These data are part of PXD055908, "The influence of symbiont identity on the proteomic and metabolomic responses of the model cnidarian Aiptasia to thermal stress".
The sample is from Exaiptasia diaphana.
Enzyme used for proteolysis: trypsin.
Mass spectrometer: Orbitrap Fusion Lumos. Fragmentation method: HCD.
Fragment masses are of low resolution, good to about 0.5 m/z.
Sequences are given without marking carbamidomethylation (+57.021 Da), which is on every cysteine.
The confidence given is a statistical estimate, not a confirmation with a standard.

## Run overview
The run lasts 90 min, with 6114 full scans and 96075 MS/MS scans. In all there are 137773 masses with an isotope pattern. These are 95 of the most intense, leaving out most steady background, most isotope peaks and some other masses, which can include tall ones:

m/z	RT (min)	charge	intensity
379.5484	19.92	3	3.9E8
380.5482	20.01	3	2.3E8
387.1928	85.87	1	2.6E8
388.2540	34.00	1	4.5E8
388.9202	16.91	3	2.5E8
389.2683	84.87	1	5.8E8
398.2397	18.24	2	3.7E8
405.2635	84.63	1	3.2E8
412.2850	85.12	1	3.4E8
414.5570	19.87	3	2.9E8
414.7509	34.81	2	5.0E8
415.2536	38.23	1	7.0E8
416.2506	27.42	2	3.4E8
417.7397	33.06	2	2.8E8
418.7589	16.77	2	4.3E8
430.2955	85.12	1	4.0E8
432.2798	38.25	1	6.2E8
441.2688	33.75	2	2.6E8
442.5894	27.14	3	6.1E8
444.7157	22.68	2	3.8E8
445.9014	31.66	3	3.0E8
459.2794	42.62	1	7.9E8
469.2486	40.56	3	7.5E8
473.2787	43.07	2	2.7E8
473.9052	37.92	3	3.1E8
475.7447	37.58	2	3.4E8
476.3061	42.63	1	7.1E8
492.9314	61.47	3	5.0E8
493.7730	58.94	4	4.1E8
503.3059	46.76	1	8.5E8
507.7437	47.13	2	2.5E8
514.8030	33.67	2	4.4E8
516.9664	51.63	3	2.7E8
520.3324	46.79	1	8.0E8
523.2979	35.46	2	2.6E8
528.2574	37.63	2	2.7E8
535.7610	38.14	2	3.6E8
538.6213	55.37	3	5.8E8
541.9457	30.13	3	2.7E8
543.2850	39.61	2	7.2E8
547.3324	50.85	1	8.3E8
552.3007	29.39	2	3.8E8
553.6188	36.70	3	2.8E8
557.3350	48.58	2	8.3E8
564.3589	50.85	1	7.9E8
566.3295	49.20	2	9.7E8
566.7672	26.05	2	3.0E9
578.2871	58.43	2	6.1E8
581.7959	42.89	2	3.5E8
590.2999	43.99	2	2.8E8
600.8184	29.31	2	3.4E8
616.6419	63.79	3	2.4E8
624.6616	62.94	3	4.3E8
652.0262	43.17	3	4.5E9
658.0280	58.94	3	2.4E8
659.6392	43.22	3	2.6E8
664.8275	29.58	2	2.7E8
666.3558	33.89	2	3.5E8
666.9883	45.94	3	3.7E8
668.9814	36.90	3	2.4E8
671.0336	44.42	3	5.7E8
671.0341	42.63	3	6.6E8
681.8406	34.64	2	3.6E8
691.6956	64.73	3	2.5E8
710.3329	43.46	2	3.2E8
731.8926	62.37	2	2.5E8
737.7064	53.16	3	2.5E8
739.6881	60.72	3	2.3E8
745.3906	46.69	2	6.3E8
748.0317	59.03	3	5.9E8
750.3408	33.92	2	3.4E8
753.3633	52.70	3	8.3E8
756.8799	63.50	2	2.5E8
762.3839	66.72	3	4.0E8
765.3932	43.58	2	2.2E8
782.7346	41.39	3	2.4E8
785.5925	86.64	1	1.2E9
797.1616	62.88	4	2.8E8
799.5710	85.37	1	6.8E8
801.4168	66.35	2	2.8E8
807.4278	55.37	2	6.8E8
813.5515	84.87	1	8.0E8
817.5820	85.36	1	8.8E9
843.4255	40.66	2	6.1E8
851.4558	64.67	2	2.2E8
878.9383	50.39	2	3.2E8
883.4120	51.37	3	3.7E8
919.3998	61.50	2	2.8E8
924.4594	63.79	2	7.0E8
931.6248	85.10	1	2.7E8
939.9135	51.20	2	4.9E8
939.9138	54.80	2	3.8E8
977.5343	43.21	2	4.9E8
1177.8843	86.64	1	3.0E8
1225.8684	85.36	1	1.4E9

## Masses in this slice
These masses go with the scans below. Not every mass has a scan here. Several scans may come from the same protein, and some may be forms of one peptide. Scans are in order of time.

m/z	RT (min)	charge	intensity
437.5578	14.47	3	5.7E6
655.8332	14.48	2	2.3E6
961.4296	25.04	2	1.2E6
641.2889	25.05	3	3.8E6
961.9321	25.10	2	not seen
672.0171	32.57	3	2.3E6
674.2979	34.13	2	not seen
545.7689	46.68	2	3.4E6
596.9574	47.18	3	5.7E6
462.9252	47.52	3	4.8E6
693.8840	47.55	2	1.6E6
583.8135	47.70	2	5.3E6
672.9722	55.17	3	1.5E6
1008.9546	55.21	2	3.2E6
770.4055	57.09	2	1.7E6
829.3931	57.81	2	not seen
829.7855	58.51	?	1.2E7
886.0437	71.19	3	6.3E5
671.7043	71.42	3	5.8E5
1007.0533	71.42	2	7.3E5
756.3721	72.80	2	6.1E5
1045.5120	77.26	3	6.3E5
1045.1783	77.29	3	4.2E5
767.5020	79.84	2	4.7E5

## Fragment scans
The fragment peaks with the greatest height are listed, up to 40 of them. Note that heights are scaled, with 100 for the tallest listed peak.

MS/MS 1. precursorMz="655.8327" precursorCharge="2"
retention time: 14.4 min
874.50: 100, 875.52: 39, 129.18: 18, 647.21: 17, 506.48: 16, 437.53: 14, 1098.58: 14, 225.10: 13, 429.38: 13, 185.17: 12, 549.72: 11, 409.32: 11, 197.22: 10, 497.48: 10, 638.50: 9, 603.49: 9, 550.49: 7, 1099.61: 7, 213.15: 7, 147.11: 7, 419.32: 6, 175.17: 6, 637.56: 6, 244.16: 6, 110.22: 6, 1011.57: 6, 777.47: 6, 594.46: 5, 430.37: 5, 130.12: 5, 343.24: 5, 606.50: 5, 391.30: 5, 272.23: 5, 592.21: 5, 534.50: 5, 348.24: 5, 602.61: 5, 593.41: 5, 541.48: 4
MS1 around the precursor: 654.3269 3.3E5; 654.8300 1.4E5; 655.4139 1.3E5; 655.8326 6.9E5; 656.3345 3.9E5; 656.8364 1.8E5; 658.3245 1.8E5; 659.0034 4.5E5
Peptide matches:
1) VISHPNYNNPR [0.99]
From: Uncharacterized protein (A0A913YNZ0)
Annotated peaks: 175.17 = y1, 777.47 = y6, 874.50 = y7, 506.48 = y8++, 1098.58 = y9, 549.72 = y9++, 606.50 = y10++, 213.15 = b2, 534.50 = b5, 419.32 = b4-H2O, 185.17 = a2, 409.32 = a4, 647.21 = parent-H2O++, 110.22 = immonium H, 875.52 = y7 13C, 1099.61 = y9 13C

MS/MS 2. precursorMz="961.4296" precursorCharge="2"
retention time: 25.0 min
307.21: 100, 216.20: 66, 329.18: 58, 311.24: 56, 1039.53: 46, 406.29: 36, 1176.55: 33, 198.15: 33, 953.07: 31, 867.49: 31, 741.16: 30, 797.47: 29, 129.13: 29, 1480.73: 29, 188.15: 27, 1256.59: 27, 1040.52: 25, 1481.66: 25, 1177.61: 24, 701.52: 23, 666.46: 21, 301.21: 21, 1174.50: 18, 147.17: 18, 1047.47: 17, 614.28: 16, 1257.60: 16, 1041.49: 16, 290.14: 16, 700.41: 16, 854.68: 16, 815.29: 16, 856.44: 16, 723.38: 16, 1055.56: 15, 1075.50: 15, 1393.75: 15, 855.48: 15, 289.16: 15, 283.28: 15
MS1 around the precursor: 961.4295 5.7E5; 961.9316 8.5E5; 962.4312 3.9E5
Peptide matches:
1) NTIISGCHGDSGGPYVCK [0.99]
From: Uncharacterized protein (A0A913YNZ0)
Annotated peaks: 147.17 = y1, 307.21 = y2, 406.29 = y3, 666.46 = y5, 723.38 = y6, 867.49 = y8, 1039.53 = y10, 1176.55 = y11, 1393.75 = y13, 1480.73 = y14, 741.16 = y14++, 797.47 = y15++, 216.20 = b2, 329.18 = b3, 1055.56 = b10, 1256.59 = b13, 129.13 = y1-H2O, 289.16 = y2-H2O, 290.14 = y2-NH3, 198.15 = b2-H2O, 311.24 = b3-H2O, 188.15 = a2, 301.21 = a3, 1040.52 = y10 13C, 1177.61 = y11 13C, 1257.60 = b13 13C, 1481.66 = y14 13C

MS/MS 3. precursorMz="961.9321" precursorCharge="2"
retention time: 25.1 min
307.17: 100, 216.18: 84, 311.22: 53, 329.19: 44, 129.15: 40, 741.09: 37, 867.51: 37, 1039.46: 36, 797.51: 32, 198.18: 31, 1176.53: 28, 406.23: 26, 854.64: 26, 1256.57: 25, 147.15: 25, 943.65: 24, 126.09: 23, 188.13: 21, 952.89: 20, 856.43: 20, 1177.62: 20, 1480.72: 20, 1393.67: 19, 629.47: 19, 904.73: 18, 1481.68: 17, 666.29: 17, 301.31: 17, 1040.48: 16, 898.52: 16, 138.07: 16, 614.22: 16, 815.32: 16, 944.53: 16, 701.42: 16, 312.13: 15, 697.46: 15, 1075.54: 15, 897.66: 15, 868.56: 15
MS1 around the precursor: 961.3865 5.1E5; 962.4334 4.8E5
Peptide matches:
1) NTIISGCHGDSGGPYVCK via the M+1 peak [0.99]
From: Uncharacterized protein (A0A913YNZ0)
Annotated peaks: 147.15 = y1, 307.17 = y2, 406.23 = y3, 666.29 = y5, 867.51 = y8, 1039.46 = y10, 1176.53 = y11, 1393.67 = y13, 697.46 = y13++, 1480.72 = y14, 741.09 = y14++, 797.51 = y15++, 904.73 = y17++, 216.18 = b2, 329.19 = b3, 1256.57 = b13, 129.15 = y1-H2O, 198.18 = b2-H2O, 311.22 = b3-H2O, 188.13 = a2, 301.31 = a3, 868.56 = y8 13C, 1040.48 = y10 13C, 1177.62 = y11 13C, 1481.68 = y14 13C

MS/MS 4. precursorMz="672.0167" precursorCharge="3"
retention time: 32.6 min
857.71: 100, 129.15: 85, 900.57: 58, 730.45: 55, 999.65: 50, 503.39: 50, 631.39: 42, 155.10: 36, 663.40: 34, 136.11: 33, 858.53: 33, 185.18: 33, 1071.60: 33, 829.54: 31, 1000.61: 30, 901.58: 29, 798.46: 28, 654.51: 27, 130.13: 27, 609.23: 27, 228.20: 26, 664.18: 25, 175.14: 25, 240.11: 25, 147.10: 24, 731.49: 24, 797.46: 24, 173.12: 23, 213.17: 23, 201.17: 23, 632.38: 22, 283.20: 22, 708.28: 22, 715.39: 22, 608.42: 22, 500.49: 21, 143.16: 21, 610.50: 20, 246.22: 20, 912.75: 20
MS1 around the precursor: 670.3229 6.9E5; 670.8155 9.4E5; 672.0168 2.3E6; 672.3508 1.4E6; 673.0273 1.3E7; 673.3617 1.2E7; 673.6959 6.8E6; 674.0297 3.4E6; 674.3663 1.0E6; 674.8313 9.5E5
Peptide matches:
1) ATQPSDNSTIVAVVKPCAR [0.99]
From: 3',5'-cyclic-AMP phosphodiesterase (A0A913XIQ9)
Annotated peaks: 175.14 = y1, 246.22 = y2, 503.39 = y4, 631.39 = y5, 730.45 = y6, 829.54 = y7, 900.57 = y8, 999.65 = y9, 500.49 = y9++, 708.28 = y13++, 857.71 = y16++, 173.12 = b2, 228.20 = y2-H2O, 912.75 = y17-H2O++, 155.10 = b2-H2O, 283.20 = b3-H2O, 632.38 = y5 13C, 731.49 = y6 13C, 901.58 = y8 13C, 1000.61 = y9 13C

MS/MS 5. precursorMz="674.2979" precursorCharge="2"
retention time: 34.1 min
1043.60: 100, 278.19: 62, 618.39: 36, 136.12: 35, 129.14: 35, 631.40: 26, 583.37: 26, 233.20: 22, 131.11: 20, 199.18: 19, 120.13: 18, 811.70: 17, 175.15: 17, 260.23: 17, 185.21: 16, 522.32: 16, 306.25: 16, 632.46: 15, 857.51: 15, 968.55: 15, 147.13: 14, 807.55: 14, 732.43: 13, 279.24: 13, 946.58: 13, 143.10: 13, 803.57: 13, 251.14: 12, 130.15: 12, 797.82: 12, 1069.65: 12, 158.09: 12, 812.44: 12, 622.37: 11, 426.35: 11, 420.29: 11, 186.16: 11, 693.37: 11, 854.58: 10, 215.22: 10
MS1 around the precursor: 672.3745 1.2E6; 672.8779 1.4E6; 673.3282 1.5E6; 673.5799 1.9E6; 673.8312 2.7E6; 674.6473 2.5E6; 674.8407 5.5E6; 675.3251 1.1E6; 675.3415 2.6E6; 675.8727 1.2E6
Peptide matches:
1) YDTGDNVYCLK [0.99]
From: C-type lectin domain-containing protein (A0A913Y3K9)
Annotated peaks: 147.13 = y1, 260.23 = y2, 420.29 = y3, 583.37 = y4, 968.55 = y8, 1069.65 = y9, 129.14 = y1-H2O, 251.14 = a2

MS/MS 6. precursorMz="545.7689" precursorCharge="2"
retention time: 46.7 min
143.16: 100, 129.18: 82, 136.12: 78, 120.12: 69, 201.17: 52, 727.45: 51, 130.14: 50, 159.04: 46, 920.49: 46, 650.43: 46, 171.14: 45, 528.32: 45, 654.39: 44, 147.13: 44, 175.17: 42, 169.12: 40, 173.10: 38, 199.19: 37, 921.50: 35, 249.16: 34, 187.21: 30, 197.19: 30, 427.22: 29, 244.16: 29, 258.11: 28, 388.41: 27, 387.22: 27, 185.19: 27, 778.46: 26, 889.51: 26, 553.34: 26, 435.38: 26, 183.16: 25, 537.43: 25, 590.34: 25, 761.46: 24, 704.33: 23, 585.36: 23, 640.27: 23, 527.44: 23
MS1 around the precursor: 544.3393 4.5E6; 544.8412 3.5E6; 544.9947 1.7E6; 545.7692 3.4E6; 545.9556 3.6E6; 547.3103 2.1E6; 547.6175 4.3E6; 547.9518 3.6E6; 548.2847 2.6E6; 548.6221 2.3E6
Peptide matches:
1) GLGSWWQEK [0.80]
From: Uncharacterized protein (A0A913YNZ0), if the peptide is right
Annotated peaks: 147.13 = y1, 590.34 = y4, 920.49 = y7, 171.14 = b2, 129.18 = y1-H2O, 258.11 = y2-H2O, 387.22 = y3-NH3, 143.16 = a2, 159.04 = immonium W, 921.50 = y7 13C

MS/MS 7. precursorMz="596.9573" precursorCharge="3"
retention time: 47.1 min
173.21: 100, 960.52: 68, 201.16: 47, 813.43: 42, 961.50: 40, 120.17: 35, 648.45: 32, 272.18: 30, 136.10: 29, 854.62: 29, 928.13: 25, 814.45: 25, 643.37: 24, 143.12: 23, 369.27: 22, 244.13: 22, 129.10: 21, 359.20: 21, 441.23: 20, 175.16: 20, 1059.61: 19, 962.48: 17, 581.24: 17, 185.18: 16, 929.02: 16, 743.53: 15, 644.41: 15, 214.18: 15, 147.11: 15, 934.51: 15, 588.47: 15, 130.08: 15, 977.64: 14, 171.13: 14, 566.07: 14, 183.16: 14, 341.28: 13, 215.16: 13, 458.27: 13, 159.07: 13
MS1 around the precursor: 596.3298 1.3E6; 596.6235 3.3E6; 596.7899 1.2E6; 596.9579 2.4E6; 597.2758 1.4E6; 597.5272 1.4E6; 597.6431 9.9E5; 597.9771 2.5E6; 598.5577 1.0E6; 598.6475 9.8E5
Peptide matches:
1) SLAVDDQVFGLSDHER via the M+1 peak [0.99]
From: Isovaleryl-CoA dehydrogenase, mitochondrial (A0A913Y8D0)
Annotated peaks: 175.16 = y1, 441.23 = y3, 643.37 = y5, 813.43 = y7, 960.52 = y8, 1059.61 = y9, 201.16 = b2, 272.18 = b3, 183.16 = b2-H2O, 173.21 = a2, 458.27 = a5, 244.13 = a3 or b5++, 120.17 = immonium F, 814.45 = y7 13C, 961.50 = y8 13C

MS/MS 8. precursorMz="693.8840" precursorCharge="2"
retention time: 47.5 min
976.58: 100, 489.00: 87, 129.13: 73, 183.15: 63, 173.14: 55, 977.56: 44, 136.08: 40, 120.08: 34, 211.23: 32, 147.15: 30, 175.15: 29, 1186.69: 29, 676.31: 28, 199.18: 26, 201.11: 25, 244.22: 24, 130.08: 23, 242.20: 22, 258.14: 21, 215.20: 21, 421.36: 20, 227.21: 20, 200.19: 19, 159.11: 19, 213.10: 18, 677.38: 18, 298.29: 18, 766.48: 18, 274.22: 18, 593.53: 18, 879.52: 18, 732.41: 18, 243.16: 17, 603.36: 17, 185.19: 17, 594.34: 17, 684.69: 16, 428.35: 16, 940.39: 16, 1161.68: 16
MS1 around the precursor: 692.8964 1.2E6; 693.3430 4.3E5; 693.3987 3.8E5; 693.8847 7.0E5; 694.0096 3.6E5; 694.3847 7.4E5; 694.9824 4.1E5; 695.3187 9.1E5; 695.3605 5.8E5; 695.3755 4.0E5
Peptide matches:
1) SIPLPFDDLNKK [0.99]
From: Uncharacterized protein (A0A913YNZ0)
Annotated peaks: 147.15 = y1, 732.41 = y6, 879.52 = y7, 976.58 = y8, 489.00 = y8++, 1186.69 = y10, 201.11 = b2, 298.29 = b3, 129.13 = y1-H2O, 258.14 = y2-NH3, 183.15 = b2-H2O, 173.14 = a2, 684.69 = parent-H2O++, 120.08 = immonium F, 977.56 = y8 13C

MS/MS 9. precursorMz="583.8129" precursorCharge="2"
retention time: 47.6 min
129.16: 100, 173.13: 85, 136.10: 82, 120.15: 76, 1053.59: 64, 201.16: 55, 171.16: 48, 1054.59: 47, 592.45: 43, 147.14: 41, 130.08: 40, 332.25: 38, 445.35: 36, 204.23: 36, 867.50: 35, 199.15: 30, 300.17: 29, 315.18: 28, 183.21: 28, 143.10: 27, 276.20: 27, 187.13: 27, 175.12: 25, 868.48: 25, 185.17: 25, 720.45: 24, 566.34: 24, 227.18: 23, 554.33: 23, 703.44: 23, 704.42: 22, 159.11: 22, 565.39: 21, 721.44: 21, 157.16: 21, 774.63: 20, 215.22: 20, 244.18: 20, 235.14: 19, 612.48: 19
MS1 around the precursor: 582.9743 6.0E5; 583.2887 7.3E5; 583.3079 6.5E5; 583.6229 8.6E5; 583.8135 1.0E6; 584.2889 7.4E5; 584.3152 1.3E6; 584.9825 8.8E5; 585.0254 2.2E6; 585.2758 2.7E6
Peptide matches:
1) IGEFQFIQGK [0.99]
From: Isovaleryl-CoA dehydrogenase, mitochondrial (A0A913Y8D0)
Annotated peaks: 147.14 = y1, 204.23 = y2, 332.25 = y3, 445.35 = y4, 592.45 = y5, 720.45 = y6, 867.50 = y7, 1053.59 = y9, 171.16 = b2, 300.17 = b3, 129.16 = y1-H2O, 187.13 = y2-NH3, 315.18 = y3-NH3, 703.44 = y6-NH3, 143.10 = a2, 120.15 = immonium F, 868.48 = y7 13C, 1054.59 = y9 13C

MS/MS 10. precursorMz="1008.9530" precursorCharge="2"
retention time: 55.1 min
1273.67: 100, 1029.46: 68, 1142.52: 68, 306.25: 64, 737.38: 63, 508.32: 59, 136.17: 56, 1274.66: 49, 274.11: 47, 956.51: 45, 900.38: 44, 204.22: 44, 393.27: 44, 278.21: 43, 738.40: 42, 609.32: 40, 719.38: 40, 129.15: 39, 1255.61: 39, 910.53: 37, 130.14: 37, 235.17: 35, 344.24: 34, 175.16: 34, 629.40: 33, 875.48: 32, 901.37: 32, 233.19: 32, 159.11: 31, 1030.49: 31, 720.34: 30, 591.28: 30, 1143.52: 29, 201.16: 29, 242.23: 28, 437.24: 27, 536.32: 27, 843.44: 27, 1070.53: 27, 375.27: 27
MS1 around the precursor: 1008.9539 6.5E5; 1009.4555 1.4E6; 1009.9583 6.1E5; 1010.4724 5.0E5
Peptide matches:
1) AYASTSYPGYFASNAFDGK [0.90]
From: C-type lectin domain-containing protein (A0A913Y3K9)
Annotated peaks: 204.22 = y2, 956.51 = y9, 1273.67 = y12, 235.17 = b2, 306.25 = b3, 393.27 = b4, 129.15 = y1-H2O, 375.27 = b4-H2O, 278.21 = a3, 136.17 = immonium Y, 1274.66 = y12 13C

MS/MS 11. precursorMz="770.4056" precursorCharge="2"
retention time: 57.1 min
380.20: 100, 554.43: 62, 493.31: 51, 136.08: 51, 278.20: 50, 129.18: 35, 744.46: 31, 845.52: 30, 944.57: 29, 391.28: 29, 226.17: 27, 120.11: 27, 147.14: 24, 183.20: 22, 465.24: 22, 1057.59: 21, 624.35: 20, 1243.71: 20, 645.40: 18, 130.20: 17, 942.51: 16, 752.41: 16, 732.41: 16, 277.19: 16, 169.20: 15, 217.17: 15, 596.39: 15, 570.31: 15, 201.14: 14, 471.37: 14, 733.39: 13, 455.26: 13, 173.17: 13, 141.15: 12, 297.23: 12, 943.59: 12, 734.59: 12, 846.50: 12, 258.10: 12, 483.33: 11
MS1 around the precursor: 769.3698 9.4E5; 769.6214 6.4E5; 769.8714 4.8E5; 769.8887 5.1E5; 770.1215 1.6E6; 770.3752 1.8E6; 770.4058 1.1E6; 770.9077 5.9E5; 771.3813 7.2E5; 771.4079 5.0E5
Peptide matches:
1) APQWLVTPEEIEK [0.99]
From: Dimethylglycine dehydrogenase (A0A913WPE5)
Annotated peaks: 147.14 = y1, 744.46 = y6, 845.52 = y7, 944.57 = y8, 1057.59 = y9, 1243.71 = y10, 169.20 = b2, 297.23 = b3, 483.33 = b4, 596.39 = b5, 129.18 = y1-H2O, 465.24 = b4-H2O, 141.15 = a2, 455.26 = a4, 846.50 = y7 13C

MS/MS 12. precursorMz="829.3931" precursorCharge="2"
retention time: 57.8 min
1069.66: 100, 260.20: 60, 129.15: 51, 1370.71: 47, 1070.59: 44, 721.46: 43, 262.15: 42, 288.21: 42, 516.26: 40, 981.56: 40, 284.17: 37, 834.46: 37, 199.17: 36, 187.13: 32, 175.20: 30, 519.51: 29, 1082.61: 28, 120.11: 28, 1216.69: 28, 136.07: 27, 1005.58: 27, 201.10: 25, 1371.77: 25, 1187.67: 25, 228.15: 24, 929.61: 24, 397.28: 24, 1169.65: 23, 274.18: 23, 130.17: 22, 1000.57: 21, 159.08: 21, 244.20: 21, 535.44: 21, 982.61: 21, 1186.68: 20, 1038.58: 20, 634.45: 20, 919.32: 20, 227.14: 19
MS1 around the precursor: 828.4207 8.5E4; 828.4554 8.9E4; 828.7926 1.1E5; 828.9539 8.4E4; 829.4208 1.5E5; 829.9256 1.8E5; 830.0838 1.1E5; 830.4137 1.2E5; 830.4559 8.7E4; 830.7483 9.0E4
Peptide matches:
1) TWSNSTFLSGLSDSR [0.99]
From: Uncharacterized protein (A0A913XL24)
Annotated peaks: 175.20 = y1, 262.15 = y2, 634.45 = y6, 721.46 = y7, 834.46 = y8, 981.56 = y9, 1082.61 = y10, 1169.65 = y11, 1370.71 = y13, 288.21 = b2, 244.20 = y2-H2O, 260.20 = a2, 120.11 = immonium F, 159.08 = immonium W, 982.61 = y9 13C, 1371.77 = y13 13C

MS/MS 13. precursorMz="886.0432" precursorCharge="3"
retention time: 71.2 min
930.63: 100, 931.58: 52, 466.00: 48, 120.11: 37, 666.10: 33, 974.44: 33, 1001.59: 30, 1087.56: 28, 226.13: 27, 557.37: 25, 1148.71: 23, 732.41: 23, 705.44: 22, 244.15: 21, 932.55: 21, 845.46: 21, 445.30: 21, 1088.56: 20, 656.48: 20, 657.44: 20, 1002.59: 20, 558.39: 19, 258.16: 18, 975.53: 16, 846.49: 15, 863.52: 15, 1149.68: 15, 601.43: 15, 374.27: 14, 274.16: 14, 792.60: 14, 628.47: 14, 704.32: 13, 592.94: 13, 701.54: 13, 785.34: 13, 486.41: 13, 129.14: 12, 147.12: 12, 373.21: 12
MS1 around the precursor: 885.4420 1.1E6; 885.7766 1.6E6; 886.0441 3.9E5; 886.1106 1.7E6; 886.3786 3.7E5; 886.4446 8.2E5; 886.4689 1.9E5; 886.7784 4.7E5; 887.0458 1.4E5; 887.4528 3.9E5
Peptide matches: not identified

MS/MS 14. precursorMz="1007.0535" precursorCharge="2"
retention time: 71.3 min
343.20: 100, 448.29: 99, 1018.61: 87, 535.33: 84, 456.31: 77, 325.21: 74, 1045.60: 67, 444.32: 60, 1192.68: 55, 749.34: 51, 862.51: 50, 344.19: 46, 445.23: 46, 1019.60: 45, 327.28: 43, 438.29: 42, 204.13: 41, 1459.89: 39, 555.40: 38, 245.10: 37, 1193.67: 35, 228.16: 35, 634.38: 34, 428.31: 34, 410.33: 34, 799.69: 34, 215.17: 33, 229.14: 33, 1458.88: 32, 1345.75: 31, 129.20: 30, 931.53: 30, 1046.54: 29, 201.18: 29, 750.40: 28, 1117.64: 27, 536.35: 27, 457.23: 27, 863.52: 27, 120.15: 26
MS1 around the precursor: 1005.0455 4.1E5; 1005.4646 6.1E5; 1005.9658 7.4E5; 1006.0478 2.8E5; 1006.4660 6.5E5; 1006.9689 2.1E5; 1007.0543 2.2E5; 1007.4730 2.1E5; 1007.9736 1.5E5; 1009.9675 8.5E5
Peptide matches:
1) EVNLVLNNVGVIDVSPFGK [0.99]
From: Dimethylglycine dehydrogenase (A0A913WPE5)
Annotated peaks: 204.13 = y2, 448.29 = y4, 535.33 = y5, 634.38 = y6, 749.34 = y7, 862.51 = y8, 1018.61 = y10, 1117.64 = y11, 1345.75 = y13, 1458.88 = y14, 343.20 = b3, 456.31 = b4, 555.40 = b5, 129.20 = y1-H2O, 325.21 = b3-H2O, 438.29 = b4-H2O, 201.18 = a2, 428.31 = a4, 120.15 = immonium F, 457.23 = b4 13C, 536.35 = y5 13C, 750.40 = y7 13C, 863.52 = y8 13C, 1019.60 = y10 13C

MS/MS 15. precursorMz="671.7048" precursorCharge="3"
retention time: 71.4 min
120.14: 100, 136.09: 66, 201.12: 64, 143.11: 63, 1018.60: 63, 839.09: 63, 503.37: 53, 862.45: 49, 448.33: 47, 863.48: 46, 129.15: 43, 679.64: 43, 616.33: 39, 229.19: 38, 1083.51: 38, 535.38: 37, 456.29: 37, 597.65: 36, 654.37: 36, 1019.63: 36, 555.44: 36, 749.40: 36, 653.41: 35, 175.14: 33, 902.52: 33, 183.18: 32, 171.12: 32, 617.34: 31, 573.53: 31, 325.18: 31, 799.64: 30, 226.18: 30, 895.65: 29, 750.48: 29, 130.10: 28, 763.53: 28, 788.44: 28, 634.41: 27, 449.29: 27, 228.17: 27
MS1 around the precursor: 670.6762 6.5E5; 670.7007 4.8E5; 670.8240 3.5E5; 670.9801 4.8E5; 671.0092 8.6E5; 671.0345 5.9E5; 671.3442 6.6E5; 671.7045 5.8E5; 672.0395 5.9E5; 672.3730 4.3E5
Same neutral mass as scan 14, in a different charge state and at about the same time. Recurring here: scan 14's b4, b5, y4, y5, y6, y7, y8 and y10.
Peptide matches:
1) EVNLVLNNVGVIDVSPFGK [0.99]
From: Dimethylglycine dehydrogenase (A0A913WPE5)
Annotated peaks: 448.33 = y4, 535.38 = y5, 634.41 = y6, 749.40 = y7, 862.45 = y8, 1018.60 = y10, 616.33 = y12++, 229.19 = b2, 456.29 = b4, 555.44 = b5, 129.15 = y1-H2O, 325.18 = b3-H2O, 201.12 = a2, 120.14 = immonium F, 1019.63 = y10 13C

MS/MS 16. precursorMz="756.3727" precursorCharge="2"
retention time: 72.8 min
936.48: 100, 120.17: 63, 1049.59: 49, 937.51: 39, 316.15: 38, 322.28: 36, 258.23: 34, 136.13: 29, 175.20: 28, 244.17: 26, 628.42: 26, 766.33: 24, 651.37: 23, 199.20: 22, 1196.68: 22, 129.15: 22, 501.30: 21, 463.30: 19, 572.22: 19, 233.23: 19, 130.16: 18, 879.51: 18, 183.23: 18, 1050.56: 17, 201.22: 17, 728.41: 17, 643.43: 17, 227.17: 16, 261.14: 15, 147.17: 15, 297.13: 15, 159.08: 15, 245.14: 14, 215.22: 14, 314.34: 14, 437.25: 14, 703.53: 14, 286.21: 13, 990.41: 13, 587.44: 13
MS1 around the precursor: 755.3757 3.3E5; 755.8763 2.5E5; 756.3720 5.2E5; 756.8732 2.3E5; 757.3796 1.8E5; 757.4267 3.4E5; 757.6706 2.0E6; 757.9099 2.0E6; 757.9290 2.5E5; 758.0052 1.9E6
Peptide matches:
1) SDIFLGLDVDDFR [0.98]
From: 3',5'-cyclic-AMP phosphodiesterase (A0A913XIQ9)
Annotated peaks: 175.20 = y1, 322.28 = y2, 437.25 = y3, 651.37 = y5, 766.33 = y6, 879.51 = y7, 936.48 = y8, 1049.59 = y9, 1196.68 = y10, 316.15 = b3, 463.30 = b4, 728.41 = b7-H2O, 120.17 = immonium F, 937.51 = y8 13C, 1050.56 = y9 13C

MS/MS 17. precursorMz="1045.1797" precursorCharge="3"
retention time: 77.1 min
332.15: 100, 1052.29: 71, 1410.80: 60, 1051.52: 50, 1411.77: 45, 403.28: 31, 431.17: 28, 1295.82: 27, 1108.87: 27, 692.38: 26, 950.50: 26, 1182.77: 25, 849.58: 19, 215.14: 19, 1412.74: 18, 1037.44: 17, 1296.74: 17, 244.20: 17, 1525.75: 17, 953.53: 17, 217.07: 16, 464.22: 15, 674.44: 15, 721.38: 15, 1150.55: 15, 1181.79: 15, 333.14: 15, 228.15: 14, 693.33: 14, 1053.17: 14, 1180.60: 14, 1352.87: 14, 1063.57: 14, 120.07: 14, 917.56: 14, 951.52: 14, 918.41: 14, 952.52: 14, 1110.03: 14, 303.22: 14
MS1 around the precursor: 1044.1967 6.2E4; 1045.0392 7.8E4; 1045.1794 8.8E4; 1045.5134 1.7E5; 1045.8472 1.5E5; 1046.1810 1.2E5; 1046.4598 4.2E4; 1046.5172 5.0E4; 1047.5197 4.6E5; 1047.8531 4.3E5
Peptide matches:
1) TDDVLGGLFNPGDGHIDPYSLTQAYAIGAR [0.99]
From: Dimethylglycine dehydrogenase (A0A913WPE5)
Annotated peaks: 303.22 = y3, 244.20 = y5++, 721.38 = y7, 849.58 = y8, 950.50 = y9, 1063.57 = y10, 1150.55 = y11, 1410.80 = y13, 1525.75 = y14, 1051.52 = y20++, 1108.87 = y21++, 1295.82 = y25++, 217.07 = b2, 332.15 = b3, 431.17 = b4, 228.15 = y2-H2O, 403.28 = a4, 120.07 = immonium F, 951.52 = y9 13C, 1411.77 = y13 13C

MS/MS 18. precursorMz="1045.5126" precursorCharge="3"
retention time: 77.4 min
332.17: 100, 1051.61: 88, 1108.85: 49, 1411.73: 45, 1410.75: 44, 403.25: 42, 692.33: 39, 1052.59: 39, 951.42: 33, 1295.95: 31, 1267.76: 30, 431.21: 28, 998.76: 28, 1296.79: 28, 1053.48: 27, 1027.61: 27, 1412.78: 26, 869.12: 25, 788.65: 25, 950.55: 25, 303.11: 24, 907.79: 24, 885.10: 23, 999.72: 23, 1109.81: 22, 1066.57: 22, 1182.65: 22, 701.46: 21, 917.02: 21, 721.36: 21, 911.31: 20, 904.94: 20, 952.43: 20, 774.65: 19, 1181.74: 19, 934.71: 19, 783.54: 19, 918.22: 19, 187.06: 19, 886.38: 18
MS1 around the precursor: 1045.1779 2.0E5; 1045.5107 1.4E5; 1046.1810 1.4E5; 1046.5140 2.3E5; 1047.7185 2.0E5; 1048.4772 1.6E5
Peptide matches:
1) TDDVLGGLFNPGDGHIDPYSLTQAYAIGAR via the M+1 peak [0.85]
From: Dimethylglycine dehydrogenase (A0A913WPE5)
Annotated peaks: 303.11 = y3, 721.36 = y7, 950.55 = y9, 1410.75 = y13, 917.02 = y17++, 1051.61 = y20++, 701.46 = y20+++, 1108.85 = y21++, 788.65 = y22+++, 1295.95 = y25++, 332.17 = b3, 431.21 = b4, 911.31 = b18++, 403.25 = a4, 1411.73 = y13 13C

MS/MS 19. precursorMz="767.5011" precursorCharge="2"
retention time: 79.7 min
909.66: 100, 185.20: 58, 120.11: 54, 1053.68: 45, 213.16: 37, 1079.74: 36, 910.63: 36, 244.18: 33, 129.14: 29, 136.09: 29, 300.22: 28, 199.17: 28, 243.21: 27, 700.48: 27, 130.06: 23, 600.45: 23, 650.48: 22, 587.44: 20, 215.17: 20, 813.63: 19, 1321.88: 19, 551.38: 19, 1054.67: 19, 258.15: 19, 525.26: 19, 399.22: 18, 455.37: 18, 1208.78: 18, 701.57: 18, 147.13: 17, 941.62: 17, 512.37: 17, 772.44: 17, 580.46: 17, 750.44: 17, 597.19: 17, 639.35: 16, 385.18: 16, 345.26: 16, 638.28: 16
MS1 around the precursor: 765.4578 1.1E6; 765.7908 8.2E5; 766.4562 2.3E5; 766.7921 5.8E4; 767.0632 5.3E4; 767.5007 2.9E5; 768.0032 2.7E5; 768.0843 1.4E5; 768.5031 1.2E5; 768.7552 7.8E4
Peptide matches:
1) VILEGLPLVLQVIK [0.99]
From: Uncharacterized protein (A0A913XL24)
Annotated peaks: 147.13 = y1, 600.45 = y5, 909.66 = y8, 1079.74 = y10, 1208.78 = y11, 1321.88 = y12, 213.16 = b2, 455.37 = b4, 512.37 = b5, 129.14 = y1-H2O, 243.21 = y2-NH3, 185.20 = a2, 910.63 = y8 13C

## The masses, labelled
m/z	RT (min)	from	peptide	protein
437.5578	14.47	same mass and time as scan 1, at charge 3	VISHPNYNNPR	Uncharacterized protein (A0A913YNZ0)
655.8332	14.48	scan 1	VISHPNYNNPR	Uncharacterized protein (A0A913YNZ0)
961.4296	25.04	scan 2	NTIISGCHGDSGGPYVCK	Uncharacterized protein (A0A913YNZ0)
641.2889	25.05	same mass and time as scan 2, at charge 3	NTIISGCHGDSGGPYVCK	Uncharacterized protein (A0A913YNZ0)
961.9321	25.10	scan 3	NTIISGCHGDSGGPYVCK via the M+1 peak	Uncharacterized protein (A0A913YNZ0)
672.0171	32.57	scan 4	ATQPSDNSTIVAVVKPCAR	3',5'-cyclic-AMP phosphodiesterase (A0A913XIQ9)
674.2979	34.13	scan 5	YDTGDNVYCLK	C-type lectin domain-containing protein (A0A913Y3K9)
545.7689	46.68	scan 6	GLGSWWQEK (uncertain)	Uncharacterized protein (A0A913YNZ0), if the peptide is right
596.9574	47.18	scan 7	SLAVDDQVFGLSDHER via the M+1 peak	Isovaleryl-CoA dehydrogenase, mitochondrial (A0A913Y8D0)
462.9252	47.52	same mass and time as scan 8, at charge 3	SIPLPFDDLNKK	Uncharacterized protein (A0A913YNZ0)
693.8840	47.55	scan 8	SIPLPFDDLNKK	Uncharacterized protein (A0A913YNZ0)
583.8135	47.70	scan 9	IGEFQFIQGK	Isovaleryl-CoA dehydrogenase, mitochondrial (A0A913Y8D0)
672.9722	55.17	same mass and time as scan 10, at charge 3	AYASTSYPGYFASNAFDGK	C-type lectin domain-containing protein (A0A913Y3K9)
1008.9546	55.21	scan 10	AYASTSYPGYFASNAFDGK	C-type lectin domain-containing protein (A0A913Y3K9)
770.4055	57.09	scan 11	APQWLVTPEEIEK	Dimethylglycine dehydrogenase (A0A913WPE5)
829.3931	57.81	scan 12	TWSNSTFLSGLSDSR	Uncharacterized protein (A0A913XL24)
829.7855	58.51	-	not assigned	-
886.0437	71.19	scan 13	not assigned	-
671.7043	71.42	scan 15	EVNLVLNNVGVIDVSPFGK	Dimethylglycine dehydrogenase (A0A913WPE5)
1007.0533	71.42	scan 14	EVNLVLNNVGVIDVSPFGK	Dimethylglycine dehydrogenase (A0A913WPE5)
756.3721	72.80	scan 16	SDIFLGLDVDDFR	3',5'-cyclic-AMP phosphodiesterase (A0A913XIQ9)
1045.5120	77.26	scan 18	TDDVLGGLFNPGDGHIDPYSLTQAYAIGAR via the M+1 peak	Dimethylglycine dehydrogenase (A0A913WPE5)
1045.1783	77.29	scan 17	TDDVLGGLFNPGDGHIDPYSLTQAYAIGAR	Dimethylglycine dehydrogenase (A0A913WPE5)
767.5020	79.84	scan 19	VILEGLPLVLQVIK	Uncharacterized protein (A0A913XL24)

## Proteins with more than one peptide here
- Scans 1, 2, 3 and 8: 3 peptides of Uncharacterized protein (A0A913YNZ0). These scans cover residues 251-261, 352-369 and 1343-1354 of its 1467 residues. Scan 6 may belong here too.
- Scans 4 and 16: 2 peptides of 3',5'-cyclic-AMP phosphodiesterase (A0A913XIQ9). These scans cover residues 180-198 and 672-684 of its 905 residues.
- Scans 5 and 10: 2 peptides of C-type lectin domain-containing protein (A0A913Y3K9). These scans cover residues 396-414 and 504-514 of its 761 residues.
- Scans 7 and 9: 2 peptides of Isovaleryl-CoA dehydrogenase, mitochondrial (A0A913Y8D0). These scans cover residues 2-17 and 284-293 of its 391 residues.
- Scans 11, 14, 15, 17 and 18: 3 peptides of Dimethylglycine dehydrogenase (A0A913WPE5). These scans cover residues 162-174, 181-210 and 523-541 of its 867 residues.
- Scans 12 and 19: 2 peptides of Uncharacterized protein (A0A913XL24). These scans cover residues 33-46 and 322-336 of its 368 residues.